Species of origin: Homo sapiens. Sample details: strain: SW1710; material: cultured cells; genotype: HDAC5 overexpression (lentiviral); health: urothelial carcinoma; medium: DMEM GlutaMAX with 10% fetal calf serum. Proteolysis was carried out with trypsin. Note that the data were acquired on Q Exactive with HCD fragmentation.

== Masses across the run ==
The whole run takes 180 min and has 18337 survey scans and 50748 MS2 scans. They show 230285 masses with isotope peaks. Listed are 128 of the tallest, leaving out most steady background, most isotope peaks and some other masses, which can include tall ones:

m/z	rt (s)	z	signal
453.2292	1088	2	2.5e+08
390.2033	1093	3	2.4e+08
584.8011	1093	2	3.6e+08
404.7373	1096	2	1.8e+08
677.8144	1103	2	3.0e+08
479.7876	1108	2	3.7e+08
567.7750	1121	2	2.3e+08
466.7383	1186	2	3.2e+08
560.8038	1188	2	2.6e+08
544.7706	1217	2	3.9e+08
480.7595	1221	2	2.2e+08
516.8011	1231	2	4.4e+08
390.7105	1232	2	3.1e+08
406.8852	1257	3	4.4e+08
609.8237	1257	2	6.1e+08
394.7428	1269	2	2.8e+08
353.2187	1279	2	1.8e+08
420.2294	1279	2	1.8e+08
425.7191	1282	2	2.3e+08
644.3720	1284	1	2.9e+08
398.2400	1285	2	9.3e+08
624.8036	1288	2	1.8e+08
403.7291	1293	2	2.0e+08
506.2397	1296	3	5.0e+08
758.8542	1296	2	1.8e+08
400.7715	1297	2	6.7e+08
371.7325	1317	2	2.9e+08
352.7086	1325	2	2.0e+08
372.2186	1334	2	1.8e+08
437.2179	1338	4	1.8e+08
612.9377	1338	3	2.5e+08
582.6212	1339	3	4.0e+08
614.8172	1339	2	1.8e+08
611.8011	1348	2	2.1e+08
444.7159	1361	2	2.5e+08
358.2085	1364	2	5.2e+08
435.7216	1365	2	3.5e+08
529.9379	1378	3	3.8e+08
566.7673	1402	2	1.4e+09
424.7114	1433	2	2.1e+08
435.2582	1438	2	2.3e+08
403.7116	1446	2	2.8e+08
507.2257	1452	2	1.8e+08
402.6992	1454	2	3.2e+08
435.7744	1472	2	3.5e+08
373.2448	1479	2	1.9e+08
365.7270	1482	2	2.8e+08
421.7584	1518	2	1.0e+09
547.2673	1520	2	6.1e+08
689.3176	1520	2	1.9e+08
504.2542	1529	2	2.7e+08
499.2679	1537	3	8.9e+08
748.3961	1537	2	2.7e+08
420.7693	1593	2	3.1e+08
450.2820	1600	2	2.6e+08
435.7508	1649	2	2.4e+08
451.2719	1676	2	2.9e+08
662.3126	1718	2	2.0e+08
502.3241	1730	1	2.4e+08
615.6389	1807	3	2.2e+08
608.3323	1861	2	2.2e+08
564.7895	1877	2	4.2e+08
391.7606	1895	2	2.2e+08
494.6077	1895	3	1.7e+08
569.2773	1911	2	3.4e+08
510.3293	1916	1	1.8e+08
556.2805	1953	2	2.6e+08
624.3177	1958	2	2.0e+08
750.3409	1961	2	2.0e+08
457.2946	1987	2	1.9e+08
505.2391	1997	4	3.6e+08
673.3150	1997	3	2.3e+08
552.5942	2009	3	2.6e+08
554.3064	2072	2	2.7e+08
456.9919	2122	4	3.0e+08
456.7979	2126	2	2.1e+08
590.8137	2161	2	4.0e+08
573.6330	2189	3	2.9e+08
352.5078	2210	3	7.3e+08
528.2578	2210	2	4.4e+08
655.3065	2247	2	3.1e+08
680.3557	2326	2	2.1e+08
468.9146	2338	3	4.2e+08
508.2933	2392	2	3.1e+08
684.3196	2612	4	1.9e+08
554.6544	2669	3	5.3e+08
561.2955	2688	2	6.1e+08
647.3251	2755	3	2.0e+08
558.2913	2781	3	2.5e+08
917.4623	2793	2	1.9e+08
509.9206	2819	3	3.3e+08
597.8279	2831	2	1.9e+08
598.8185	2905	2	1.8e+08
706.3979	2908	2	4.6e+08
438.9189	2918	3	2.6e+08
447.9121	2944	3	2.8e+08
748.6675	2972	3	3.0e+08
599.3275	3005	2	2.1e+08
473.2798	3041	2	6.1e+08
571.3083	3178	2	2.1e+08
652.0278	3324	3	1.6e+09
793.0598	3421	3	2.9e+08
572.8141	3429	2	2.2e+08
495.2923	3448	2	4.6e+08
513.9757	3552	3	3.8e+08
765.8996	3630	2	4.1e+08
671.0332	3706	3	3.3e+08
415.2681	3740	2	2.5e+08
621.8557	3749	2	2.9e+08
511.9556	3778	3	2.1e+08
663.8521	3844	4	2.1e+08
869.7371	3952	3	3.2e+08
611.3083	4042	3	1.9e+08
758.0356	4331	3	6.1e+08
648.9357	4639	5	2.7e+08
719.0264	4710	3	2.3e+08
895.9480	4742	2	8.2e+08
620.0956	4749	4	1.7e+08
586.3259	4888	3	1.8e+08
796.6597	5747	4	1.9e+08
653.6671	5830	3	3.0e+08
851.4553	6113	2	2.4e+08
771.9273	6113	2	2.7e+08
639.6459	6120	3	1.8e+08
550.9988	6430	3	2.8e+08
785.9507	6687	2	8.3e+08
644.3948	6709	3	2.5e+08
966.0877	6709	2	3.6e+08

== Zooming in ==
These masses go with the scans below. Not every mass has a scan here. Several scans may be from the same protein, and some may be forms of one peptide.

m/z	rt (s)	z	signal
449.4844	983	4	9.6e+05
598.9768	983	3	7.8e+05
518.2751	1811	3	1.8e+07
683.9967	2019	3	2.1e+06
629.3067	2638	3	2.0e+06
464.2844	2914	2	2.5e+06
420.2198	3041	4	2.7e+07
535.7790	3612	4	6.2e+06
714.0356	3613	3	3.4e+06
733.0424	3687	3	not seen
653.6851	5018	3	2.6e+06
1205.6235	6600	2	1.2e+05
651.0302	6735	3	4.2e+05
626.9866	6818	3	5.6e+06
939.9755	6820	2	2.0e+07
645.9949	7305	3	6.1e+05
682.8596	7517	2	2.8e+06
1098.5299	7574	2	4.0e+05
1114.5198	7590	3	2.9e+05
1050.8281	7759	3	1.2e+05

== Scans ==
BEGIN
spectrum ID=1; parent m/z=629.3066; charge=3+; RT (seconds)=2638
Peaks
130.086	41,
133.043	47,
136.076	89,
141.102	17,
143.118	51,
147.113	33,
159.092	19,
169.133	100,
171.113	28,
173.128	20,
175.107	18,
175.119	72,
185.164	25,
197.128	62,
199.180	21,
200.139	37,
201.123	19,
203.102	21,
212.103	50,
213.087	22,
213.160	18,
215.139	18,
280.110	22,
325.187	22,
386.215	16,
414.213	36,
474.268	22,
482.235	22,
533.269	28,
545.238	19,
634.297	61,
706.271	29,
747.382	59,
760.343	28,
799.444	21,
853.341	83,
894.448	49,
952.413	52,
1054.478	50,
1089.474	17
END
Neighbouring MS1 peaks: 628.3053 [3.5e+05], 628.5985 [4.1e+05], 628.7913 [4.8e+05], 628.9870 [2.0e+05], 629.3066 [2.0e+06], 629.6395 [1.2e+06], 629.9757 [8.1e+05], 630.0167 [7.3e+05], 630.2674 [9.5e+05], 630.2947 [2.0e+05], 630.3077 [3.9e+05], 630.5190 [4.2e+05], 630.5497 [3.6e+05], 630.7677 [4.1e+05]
ID: VAPVLETSHVFC[+57.0215]C[+57.0215]PNR (99%)
Interpreted peaks:
853.341,y6
175.119,y1
952.413,y7
143.118,a2
133.043,imm C(cam)
706.271,y5
760.343,y12(2+)
171.113,b2
545.238,y8(2+)
1089.474,y8
386.215,y3

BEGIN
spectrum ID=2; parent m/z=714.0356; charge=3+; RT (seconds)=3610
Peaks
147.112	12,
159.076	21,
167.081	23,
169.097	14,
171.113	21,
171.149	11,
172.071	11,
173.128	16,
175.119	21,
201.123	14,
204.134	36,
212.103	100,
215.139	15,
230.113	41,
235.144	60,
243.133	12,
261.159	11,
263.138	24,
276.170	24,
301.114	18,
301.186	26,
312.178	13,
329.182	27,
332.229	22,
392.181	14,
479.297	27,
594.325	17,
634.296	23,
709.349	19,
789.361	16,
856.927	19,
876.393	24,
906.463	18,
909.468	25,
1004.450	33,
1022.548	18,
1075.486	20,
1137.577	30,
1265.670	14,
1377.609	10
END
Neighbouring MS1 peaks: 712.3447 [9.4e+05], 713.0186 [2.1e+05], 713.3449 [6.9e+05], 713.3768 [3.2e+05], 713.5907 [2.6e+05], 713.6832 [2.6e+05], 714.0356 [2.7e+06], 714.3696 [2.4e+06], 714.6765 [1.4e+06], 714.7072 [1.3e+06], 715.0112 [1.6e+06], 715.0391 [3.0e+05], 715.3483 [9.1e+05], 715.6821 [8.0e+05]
ID: GTAVVNGEFKDLSLDDFKGK (99%)
Interpreted peaks:
212.103,b3-H2O
230.113,b3
204.134,y2
1137.577,y10
479.297,y4
329.182,b4
301.186,a4
909.468,y8
276.170,int FK
332.229,y3
159.076,b2
171.113,int AV
709.349,y6
856.927,y15(2+)
906.463,y16(2+)
1022.548,y9
301.114,int NGE
594.325,y5
173.128,int LS-CO
201.123,int LS
1265.670,y11
147.112,y1
172.071,int NG

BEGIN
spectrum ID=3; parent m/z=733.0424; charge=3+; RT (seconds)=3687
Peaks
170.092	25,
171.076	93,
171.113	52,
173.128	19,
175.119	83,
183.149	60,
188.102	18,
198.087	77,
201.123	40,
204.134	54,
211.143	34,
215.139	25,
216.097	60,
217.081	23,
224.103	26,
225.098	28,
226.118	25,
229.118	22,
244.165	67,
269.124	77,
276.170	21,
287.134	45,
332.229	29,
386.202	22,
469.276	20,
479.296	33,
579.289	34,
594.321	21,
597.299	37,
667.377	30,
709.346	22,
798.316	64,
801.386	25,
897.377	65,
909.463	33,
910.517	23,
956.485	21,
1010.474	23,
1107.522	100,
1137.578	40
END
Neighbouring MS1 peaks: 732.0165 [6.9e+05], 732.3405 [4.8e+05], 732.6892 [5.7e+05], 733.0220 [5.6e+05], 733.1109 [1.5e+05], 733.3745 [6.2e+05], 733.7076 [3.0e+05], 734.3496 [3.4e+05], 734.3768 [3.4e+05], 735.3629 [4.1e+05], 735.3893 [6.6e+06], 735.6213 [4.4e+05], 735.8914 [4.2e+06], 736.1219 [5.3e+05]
Relative to scan 2, the neutral mass is about 57.02 Da heavier. Recurring here: scan 2's y2, y3, y4, y5, y6, y8 and y10. Shifted by that mass: scan 2's b2 to 216.097, b3 to 287.134, b4 to 386.202.
ID: [+57.0215]-GTAVVNGEFKDLSLDDFKGK (75%)
Interpreted peaks:
198.087,b2-H2O
269.124,b3-H2O
216.097,b2
204.134,y2
287.134,b3
1137.578,y10
479.296,y4
909.463,y8
332.229,y3
709.346,y6
386.202,b4
594.321,y5
188.102,a2

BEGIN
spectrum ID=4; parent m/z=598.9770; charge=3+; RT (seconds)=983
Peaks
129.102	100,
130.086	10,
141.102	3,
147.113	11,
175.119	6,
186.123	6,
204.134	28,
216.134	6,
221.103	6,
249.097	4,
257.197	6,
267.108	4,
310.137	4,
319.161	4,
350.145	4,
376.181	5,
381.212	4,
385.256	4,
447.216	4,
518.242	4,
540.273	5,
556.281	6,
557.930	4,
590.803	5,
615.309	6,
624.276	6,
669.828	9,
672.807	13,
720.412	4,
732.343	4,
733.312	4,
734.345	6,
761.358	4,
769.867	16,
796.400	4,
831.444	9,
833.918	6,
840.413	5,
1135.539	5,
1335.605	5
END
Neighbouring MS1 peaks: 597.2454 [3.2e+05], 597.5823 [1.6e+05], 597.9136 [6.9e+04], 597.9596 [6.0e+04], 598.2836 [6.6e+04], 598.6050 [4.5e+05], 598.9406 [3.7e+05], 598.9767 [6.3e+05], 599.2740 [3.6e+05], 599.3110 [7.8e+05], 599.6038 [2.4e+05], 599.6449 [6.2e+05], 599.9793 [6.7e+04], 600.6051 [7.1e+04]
ID: KKAEGGGGGGRPGAPAAGDGK (99%)
Interpreted peaks:
129.102,b2(2+)
204.134,y2
769.867,y19(2+)
147.113,y1
130.086,y1-NH3
669.828,y17(2+)
257.197,b2
556.281,y20(3+)
734.345,y18(2+)
615.309,y7
186.123,y2-H2O
833.918,y20(2+)
376.181,y4
840.413,y10
796.400,b19(2+)
761.358,y19-NH3(2+)
447.216,y5
319.161,y3

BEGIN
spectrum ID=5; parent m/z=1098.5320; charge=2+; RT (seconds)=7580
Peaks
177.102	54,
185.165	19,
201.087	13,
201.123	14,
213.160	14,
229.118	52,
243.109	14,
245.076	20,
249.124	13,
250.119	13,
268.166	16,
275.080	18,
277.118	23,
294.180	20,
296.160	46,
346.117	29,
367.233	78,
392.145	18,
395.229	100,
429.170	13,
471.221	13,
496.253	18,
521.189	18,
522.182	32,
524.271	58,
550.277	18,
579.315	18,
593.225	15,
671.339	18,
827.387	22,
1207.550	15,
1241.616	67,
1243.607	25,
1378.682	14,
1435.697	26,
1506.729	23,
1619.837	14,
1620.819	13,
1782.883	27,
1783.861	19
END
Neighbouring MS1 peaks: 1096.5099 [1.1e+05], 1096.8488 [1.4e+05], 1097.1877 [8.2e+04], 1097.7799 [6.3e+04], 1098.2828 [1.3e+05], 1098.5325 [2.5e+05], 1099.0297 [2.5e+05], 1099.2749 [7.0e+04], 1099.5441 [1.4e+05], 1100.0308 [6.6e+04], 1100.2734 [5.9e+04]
ID: EAFSVVGSVLYFTNFC[+57.0215]LDK (60%) / DTEQPGEVSALGPGRAGAGPSSR (5%)
Interpreted peaks (top candidate):
1506.729,y12
1207.550,y9
201.087,b2

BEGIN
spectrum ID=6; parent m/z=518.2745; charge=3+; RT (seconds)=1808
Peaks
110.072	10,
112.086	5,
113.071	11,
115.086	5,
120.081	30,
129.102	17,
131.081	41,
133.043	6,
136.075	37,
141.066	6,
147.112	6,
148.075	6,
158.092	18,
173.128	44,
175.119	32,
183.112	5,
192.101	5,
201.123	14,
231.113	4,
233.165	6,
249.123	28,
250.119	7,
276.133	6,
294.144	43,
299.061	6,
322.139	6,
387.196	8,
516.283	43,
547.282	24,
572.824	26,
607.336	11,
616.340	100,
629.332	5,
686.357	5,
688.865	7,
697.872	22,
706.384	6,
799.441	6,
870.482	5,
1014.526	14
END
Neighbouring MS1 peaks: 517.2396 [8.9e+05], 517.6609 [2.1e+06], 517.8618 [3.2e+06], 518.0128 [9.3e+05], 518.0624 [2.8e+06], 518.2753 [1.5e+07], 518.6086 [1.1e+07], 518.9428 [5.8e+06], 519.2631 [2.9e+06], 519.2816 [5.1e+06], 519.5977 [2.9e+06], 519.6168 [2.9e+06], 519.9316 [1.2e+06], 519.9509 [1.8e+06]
ID: FQFVSGADEK[+57.0215]VLR (25%) / FQFVSGADE[+57.0215]KVLR (5%) / FQFVSGAD[+57.0215]EKVLR (5%)
Interpreted peaks (top candidate):
516.283,y9(2+)
175.119,y1
120.081,imm F
158.092,y1-NH3
1014.526,y9-NH3
276.133,b2
799.441,y6-NH3
870.482,y7-NH3
112.086,imm R-NH3

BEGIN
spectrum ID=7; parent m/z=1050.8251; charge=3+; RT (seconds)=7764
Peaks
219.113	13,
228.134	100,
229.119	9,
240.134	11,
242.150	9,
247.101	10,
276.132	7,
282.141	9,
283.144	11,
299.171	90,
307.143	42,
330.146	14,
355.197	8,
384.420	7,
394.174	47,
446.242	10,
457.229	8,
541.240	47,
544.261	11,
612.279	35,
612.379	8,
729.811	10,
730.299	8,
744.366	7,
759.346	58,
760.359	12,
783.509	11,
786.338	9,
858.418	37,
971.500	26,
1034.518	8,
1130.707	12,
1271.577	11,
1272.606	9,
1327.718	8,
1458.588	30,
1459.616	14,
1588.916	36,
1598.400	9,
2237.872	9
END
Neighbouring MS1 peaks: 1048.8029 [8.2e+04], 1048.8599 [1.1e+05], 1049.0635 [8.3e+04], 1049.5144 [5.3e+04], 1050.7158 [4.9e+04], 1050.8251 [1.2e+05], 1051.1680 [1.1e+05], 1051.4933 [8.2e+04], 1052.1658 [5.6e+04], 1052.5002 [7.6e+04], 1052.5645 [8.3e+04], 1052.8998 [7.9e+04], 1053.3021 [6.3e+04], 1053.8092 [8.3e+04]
ID: NLAFYPPHPDYTWSFDDIIVFAFSC[+57.0215]K (90%)
Interpreted peaks:
228.134,b2
299.171,b3
759.346,y6
394.174,y3
541.240,y4
307.143,y2
858.418,y7
612.279,y5
971.500,y8
219.113,int AF
1271.577,y21(2+)
446.242,b4
229.119,int DI
282.141,b3-NH3
457.229,int DDII

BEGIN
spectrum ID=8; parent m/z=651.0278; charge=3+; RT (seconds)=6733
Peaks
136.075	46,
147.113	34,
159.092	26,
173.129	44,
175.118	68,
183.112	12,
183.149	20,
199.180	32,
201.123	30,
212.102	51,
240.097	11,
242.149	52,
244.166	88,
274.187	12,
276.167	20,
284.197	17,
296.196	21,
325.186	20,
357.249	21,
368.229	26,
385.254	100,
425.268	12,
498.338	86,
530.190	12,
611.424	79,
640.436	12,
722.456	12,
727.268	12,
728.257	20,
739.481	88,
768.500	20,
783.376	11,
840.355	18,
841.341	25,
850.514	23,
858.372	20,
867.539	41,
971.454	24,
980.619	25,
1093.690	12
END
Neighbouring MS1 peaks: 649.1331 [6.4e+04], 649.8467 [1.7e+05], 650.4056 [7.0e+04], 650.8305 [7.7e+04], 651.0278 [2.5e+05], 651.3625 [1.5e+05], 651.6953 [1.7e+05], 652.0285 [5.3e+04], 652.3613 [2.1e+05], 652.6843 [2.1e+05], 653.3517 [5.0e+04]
ID: C[+39.9949]KEENTIILQQLLPLR (70%)
Interpreted peaks:
385.254,y3
739.481,y6
498.338,y4
611.424,y5
175.118,y1
242.149,int LQ
867.539,y7
368.229,y3-NH3
841.341,b7-NH3
980.619,y8
971.454,b8
850.514,y7-NH3
858.372,b7
728.257,b6-NH3
840.355,b7-H2O
722.456,y6-NH3
530.190,b4
727.268,b6-H2O

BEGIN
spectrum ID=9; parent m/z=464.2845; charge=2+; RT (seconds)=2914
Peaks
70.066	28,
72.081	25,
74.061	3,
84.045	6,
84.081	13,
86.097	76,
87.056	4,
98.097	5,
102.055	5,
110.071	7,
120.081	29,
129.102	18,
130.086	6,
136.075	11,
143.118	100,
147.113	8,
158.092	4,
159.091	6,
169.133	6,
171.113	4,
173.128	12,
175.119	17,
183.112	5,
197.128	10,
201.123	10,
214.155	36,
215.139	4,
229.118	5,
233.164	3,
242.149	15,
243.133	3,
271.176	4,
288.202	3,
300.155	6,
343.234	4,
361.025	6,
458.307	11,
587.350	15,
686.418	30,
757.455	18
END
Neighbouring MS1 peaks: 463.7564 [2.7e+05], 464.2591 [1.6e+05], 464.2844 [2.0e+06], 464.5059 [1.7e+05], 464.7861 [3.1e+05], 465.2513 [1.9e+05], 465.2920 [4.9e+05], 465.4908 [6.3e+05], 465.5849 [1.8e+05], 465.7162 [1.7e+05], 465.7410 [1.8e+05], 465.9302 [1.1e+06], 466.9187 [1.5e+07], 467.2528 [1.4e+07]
ID: GLAVLIDAR (65%) / QIVLEGLR (30%)
Interpreted peaks (top candidate):
143.118,a2
86.097,imm L/I
214.155,a3
686.418,y6
72.081,imm V
757.455,y7
175.119,y1
242.149,b3
587.350,y5
201.123,int ID-CO
300.155,int IDA
229.118,int ID
171.113,b2
158.092,y1-NH3

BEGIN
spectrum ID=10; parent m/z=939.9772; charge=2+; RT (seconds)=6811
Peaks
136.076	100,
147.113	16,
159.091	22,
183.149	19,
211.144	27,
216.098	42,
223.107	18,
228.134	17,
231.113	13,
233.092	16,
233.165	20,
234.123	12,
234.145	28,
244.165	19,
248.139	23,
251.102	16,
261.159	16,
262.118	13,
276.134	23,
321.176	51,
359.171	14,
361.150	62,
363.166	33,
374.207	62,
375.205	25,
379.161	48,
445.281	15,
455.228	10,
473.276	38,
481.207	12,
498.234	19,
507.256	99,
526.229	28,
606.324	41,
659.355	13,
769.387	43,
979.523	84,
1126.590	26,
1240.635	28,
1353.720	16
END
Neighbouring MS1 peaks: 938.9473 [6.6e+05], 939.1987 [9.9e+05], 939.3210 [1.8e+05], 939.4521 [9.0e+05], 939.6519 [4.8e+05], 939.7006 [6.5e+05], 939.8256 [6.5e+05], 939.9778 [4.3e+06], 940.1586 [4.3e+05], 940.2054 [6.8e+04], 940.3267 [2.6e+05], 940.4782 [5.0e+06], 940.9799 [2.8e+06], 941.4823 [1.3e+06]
ID: YSQFINFPIYVWSSK (99%)
Interpreted peaks:
136.076,imm Y
507.256,y4
979.523,y8
361.150,b3-H2O
374.207,int PIY
321.176,y3
379.161,b3
769.387,y6
216.098,int SQ
606.324,y5
473.276,int PIYV
363.166,int SQF
234.145,y2
1240.635,y10
526.229,b4
211.144,int PI
1126.590,y9
375.205,int FIN
248.139,int QF-CO
276.134,int QF
159.091,imm W
233.165,int FI-CO
498.234,a4
183.149,int PI-CO
223.107,a2
228.134,int IN
147.113,y1
1353.720,y11
251.102,b2
233.092,b2-H2O
261.159,int FI
359.171,int NFP
262.118,int NF
659.355,int PIYVW
234.123,int NF-CO

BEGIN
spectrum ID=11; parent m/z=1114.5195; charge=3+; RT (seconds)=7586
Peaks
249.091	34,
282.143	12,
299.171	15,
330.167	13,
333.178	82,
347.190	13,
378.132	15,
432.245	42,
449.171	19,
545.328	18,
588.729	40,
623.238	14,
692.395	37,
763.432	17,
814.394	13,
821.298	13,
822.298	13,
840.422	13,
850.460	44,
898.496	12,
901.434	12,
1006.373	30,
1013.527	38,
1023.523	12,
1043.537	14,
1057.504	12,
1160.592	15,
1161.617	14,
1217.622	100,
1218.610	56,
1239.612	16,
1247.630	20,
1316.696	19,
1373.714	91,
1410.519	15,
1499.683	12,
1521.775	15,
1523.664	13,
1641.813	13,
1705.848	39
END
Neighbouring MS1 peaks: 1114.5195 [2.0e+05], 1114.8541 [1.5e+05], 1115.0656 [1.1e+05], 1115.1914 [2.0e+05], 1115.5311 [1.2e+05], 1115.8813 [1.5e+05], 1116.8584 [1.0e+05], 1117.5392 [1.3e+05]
ID: M[+15.9949]TEAQEDGQSTSELIGQFGVGFYSAFLVADK (99%)
Interpreted peaks:
1217.622,y11
1373.714,y13
333.178,y3
850.460,y8
432.245,y4
1705.848,y16
1013.527,y9
692.395,y6
249.091,b2
1006.373,b9
449.171,b4
1316.696,y12
545.328,y5
763.432,y7
378.132,b3
1160.592,y10
299.171,int IGQ
1410.519,b13
330.167,int SEL
822.298,b7+i
821.298,b7

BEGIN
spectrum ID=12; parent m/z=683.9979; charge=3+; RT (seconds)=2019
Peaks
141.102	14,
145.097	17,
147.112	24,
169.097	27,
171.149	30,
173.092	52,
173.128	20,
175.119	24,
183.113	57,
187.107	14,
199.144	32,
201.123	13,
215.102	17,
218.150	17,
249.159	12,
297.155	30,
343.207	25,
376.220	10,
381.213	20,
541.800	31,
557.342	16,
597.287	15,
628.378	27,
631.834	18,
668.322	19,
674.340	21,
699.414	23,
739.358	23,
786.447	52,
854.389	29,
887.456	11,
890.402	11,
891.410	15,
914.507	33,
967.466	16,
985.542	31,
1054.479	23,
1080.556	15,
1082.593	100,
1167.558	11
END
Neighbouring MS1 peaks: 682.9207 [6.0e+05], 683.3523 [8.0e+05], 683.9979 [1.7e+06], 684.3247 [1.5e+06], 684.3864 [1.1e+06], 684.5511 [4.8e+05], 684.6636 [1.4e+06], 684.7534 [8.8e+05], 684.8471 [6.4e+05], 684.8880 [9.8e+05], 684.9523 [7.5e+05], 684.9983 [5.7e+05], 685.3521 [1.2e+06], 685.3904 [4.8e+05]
ID: VDQSLHTNTSLDAASEYAK (99%)
Interpreted peaks:
854.389,y8
147.112,y1
739.358,y7
381.213,y3
668.322,y6
218.150,y2
215.102,b2
967.466,y9
597.287,y5
187.107,a2
201.123,y2-NH3

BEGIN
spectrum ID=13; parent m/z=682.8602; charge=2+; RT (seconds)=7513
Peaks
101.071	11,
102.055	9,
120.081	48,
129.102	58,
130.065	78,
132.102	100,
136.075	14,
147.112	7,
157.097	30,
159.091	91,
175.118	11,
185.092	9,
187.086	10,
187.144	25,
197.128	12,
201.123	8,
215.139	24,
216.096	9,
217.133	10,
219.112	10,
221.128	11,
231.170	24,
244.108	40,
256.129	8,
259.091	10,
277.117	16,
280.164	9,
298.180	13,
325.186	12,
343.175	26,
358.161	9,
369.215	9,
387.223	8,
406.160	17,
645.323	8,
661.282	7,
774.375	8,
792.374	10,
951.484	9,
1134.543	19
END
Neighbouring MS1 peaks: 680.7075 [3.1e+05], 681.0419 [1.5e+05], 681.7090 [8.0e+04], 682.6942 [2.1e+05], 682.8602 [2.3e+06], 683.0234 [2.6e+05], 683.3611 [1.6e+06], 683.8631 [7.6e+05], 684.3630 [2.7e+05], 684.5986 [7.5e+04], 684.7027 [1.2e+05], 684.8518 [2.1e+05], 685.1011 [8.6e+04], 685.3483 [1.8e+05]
ID: LTTAFEEVWGVI (90%)
Interpreted peaks:
132.102,y1
159.091,imm W
129.102,int GV-CO
120.081,imm F
244.108,int WG
157.097,int GV
343.175,int VWG
187.144,a2
231.170,y2
215.139,b2
1134.543,b10
406.160,int FEE
277.117,int FE
197.128,b2-H2O
792.374,b7
259.091,int EE
219.112,int AF
369.215,b4-H2O
358.161,int EEV
102.055,imm E
387.223,b4
645.323,b6-H2O

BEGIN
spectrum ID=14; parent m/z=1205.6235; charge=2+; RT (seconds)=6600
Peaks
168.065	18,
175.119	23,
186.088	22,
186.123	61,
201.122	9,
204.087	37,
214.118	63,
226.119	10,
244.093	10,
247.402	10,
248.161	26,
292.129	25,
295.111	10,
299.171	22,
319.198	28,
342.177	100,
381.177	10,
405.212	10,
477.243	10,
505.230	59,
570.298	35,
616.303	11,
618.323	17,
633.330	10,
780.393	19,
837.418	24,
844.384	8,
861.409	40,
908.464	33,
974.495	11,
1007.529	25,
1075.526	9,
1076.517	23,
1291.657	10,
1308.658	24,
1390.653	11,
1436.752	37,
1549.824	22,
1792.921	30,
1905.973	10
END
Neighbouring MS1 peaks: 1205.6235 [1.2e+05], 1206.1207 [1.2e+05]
ID: [+57.0215]-GVQYLNEIKDSVVAGFQWATK (75%)
Interpreted peaks:
342.177,b3
214.118,b2
186.123,a2
861.409,b7
1436.752,y13
908.464,y8
1792.921,y16
319.198,y3
248.161,y2
292.129,int QY
1007.529,y9
1308.658,y12
837.418,y7
1549.824,y14
618.323,b5
974.495,b8
616.303,y5-NH3
1905.973,b17
633.330,y5
405.212,int QYL
244.093,int NE
844.384,b7-NH3

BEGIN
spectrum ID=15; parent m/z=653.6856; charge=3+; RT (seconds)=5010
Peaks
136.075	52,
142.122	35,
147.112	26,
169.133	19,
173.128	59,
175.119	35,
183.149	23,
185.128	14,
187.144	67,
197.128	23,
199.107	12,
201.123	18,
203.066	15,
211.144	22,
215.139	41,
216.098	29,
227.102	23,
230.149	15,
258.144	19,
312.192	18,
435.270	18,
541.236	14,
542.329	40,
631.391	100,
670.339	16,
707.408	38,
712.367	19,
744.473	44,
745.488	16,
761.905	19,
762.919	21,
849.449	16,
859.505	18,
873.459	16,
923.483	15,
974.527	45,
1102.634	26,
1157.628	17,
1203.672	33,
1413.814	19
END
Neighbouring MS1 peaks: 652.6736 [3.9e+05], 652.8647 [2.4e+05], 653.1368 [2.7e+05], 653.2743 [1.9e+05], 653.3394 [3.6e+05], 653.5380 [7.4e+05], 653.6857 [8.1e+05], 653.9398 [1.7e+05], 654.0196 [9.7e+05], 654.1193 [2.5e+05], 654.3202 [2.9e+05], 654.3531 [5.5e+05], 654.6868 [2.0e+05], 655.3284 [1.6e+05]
ID: ITSDEPLTKDDIPVFLR (99%)
Interpreted peaks:
631.391,y5
187.144,a2
974.527,y8
744.473,y6
215.139,b2
707.408,y12(2+)
175.119,y1
1203.672,y10
1102.634,y9
183.149,int PL-CO
227.102,int EP
197.128,b2-H2O
211.144,int PL
762.919,y13-H2O(2+)
1413.814,y12
859.505,y7
435.270,y3
312.192,int PLT
670.339,int PLTKDD
203.066,int SD
923.483,y16(2+)
230.149,int TK
199.107,int EP-CO

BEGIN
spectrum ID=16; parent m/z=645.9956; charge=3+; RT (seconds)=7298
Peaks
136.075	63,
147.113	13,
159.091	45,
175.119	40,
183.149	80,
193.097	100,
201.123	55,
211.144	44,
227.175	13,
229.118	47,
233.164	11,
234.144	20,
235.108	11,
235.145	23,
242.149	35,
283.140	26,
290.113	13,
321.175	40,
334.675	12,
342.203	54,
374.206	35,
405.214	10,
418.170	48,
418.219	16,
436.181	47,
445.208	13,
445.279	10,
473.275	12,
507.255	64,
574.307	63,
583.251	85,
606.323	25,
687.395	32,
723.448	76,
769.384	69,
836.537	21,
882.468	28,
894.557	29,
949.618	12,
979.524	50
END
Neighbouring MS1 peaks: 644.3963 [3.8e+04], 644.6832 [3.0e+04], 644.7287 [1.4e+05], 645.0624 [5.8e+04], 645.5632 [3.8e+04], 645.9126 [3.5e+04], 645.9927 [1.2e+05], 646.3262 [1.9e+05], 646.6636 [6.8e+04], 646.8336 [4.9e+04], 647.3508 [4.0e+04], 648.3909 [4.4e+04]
Relative to scan 10, this peptide measures about 57.03 Da heavier. The peaks in common include scan 10's y1, y2, y3, y4, y5, y6 and y8. Moved by the same mass: that scan's b3 to 436.181, b4 to 583.251.
ID: [+57.0215]-YSQFINFPIYVWSSK (75%)
Interpreted peaks:
193.097,a1
583.251,b4
183.149,int PI-CO
769.384,y6
507.255,y4
136.075,imm Y
979.524,y8
418.170,b3-H2O
436.181,b3
159.091,imm W
211.144,int PI
321.175,y3
374.206,int PIY
882.468,y7
606.323,y5
234.144,y2
147.113,y1
290.113,b2-H2O
473.275,int PIYV

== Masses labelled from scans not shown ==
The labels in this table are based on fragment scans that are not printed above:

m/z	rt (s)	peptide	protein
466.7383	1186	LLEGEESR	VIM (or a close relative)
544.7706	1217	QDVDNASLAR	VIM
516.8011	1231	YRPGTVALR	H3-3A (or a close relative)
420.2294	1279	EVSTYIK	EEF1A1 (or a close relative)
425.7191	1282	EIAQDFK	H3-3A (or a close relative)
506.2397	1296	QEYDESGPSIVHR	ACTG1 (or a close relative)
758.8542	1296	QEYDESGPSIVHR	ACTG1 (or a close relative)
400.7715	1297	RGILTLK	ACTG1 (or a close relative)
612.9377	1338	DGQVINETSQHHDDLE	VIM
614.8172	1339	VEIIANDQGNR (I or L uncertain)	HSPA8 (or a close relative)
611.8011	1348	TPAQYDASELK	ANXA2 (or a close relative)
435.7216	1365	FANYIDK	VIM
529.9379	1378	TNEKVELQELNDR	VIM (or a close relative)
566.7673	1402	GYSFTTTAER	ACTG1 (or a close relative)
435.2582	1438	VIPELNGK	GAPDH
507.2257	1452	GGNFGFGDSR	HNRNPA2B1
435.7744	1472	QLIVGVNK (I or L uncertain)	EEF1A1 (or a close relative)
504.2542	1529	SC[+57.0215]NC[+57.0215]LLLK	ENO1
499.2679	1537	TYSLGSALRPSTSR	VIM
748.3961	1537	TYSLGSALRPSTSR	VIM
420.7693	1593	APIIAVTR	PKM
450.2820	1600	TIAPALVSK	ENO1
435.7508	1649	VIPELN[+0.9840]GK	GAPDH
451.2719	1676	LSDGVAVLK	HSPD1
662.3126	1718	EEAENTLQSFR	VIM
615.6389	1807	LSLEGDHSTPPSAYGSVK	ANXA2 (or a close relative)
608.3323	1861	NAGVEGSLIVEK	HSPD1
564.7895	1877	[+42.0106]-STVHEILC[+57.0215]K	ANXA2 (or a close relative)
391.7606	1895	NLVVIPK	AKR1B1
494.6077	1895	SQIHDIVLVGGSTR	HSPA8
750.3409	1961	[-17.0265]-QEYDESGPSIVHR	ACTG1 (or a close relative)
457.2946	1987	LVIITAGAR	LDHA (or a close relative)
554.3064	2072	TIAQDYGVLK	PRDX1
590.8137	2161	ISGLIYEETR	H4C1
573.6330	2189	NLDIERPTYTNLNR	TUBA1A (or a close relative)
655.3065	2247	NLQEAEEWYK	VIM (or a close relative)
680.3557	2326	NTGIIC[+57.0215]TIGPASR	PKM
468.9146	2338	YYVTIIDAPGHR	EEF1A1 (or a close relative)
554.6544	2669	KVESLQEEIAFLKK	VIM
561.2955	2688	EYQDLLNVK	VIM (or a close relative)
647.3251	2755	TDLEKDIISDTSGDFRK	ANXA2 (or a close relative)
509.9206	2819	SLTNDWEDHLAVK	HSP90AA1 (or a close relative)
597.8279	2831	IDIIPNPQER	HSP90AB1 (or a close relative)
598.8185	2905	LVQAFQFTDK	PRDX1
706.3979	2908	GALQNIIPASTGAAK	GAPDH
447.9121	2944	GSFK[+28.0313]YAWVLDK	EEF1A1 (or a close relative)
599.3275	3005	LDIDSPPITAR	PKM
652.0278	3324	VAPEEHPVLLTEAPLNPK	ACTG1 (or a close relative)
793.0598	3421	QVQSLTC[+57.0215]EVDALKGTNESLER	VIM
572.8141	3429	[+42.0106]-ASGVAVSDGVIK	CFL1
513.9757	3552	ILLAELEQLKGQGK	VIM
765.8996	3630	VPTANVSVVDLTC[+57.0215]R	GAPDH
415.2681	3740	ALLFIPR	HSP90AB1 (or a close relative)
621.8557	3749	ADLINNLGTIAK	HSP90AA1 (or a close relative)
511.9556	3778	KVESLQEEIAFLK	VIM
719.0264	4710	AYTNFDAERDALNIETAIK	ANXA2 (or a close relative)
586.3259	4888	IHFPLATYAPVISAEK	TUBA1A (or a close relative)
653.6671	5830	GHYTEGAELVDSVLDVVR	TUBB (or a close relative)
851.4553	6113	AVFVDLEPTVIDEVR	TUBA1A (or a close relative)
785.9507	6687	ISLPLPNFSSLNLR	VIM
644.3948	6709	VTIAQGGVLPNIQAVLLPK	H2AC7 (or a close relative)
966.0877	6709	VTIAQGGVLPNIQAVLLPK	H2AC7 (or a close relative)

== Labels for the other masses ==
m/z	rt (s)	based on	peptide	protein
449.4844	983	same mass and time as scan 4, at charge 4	KKAEGGGGGGRPGAPAAGDGK	HNRNPU
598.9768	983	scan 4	KKAEGGGGGGRPGAPAAGDGK	HNRNPU
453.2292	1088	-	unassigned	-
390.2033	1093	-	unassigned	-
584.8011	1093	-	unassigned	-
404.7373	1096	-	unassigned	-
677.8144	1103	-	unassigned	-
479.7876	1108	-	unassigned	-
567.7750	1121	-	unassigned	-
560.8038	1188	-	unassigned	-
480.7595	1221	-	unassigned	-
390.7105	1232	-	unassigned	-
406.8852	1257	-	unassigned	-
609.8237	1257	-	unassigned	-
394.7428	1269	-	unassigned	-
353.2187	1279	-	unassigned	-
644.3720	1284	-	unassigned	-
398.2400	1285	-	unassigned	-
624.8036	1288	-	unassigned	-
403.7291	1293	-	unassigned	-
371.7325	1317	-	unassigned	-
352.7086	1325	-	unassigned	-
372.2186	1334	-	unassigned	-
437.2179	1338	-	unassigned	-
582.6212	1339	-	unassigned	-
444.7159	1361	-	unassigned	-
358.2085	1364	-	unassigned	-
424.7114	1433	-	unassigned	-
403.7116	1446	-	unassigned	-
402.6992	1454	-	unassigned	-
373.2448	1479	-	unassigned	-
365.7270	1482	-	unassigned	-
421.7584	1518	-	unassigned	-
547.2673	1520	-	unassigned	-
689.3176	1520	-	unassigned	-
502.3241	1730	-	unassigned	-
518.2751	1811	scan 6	FQFVSGADEK[+57.0215]VLR (only a guess)	ELP2, if the peptide is right
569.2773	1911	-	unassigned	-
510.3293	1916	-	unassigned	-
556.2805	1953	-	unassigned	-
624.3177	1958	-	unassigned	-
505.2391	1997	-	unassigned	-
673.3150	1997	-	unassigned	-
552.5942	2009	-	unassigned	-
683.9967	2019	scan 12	VDQSLHTNTSLDAASEYAK	NLN
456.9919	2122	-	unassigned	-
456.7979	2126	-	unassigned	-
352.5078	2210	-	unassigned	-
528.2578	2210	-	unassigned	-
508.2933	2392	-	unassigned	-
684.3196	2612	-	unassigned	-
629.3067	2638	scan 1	VAPVLETSHVFC[+57.0215]C[+57.0215]PNR	ELP2
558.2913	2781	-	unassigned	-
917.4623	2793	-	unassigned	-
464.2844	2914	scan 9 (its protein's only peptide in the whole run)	GLAVLIDAR (uncertain)	KIAA1755, if the peptide is right (rests on one peptide)
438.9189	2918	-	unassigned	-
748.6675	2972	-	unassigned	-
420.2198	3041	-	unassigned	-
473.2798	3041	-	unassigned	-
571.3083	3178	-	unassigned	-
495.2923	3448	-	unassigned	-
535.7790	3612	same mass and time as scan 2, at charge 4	GTAVVNGEFKDLSLDDFKGK	PRDX3
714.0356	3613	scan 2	GTAVVNGEFKDLSLDDFKGK	PRDX3
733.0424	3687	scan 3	[+57.0215]-GTAVVNGEFKDLSLDDFKGK (uncertain)	PRDX3, if the peptide is right
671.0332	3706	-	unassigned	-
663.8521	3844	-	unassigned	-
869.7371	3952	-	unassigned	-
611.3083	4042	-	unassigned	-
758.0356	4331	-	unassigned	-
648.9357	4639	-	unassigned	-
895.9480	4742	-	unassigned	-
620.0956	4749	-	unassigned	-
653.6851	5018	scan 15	ITSDEPLTKDDIPVFLR	ATXN10
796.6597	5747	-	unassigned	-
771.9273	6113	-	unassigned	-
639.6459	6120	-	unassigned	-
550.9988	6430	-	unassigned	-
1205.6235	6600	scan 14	[+57.0215]-GVQYLNEIKDSVVAGFQWATK (uncertain)	EEF2, if the peptide is right
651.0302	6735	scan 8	C[+39.9949]KEENTIILQQLLPLR (uncertain)	NLN, if the peptide is right
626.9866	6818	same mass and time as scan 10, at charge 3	YSQFINFPIYVWSSK	HSP90B1
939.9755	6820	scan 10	YSQFINFPIYVWSSK	HSP90B1
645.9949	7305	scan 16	[+57.0215]-YSQFINFPIYVWSSK (uncertain)	HSP90B1, if the peptide is right
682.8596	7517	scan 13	LTTAFEEVWGVI	EMG1
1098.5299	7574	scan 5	EAFSVVGSVLYFTNFC[+57.0215]LDK (uncertain)	ZCCHC8, if the peptide is right
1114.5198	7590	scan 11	M[+15.9949]TEAQEDGQSTSELIGQFGVGFYSAFLVADK	HSP90B1
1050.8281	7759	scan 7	NLAFYPPHPDYTWSFDDIIVFAFSC[+57.0215]K	COLGALT1

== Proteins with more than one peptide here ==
- Scans 10 and 11: 2 peptides of Endoplasmin (HSP90B1, P14625). These scans cover residues 178-208 and 271-285 of its 803 residues. Scan 16 may belong here too.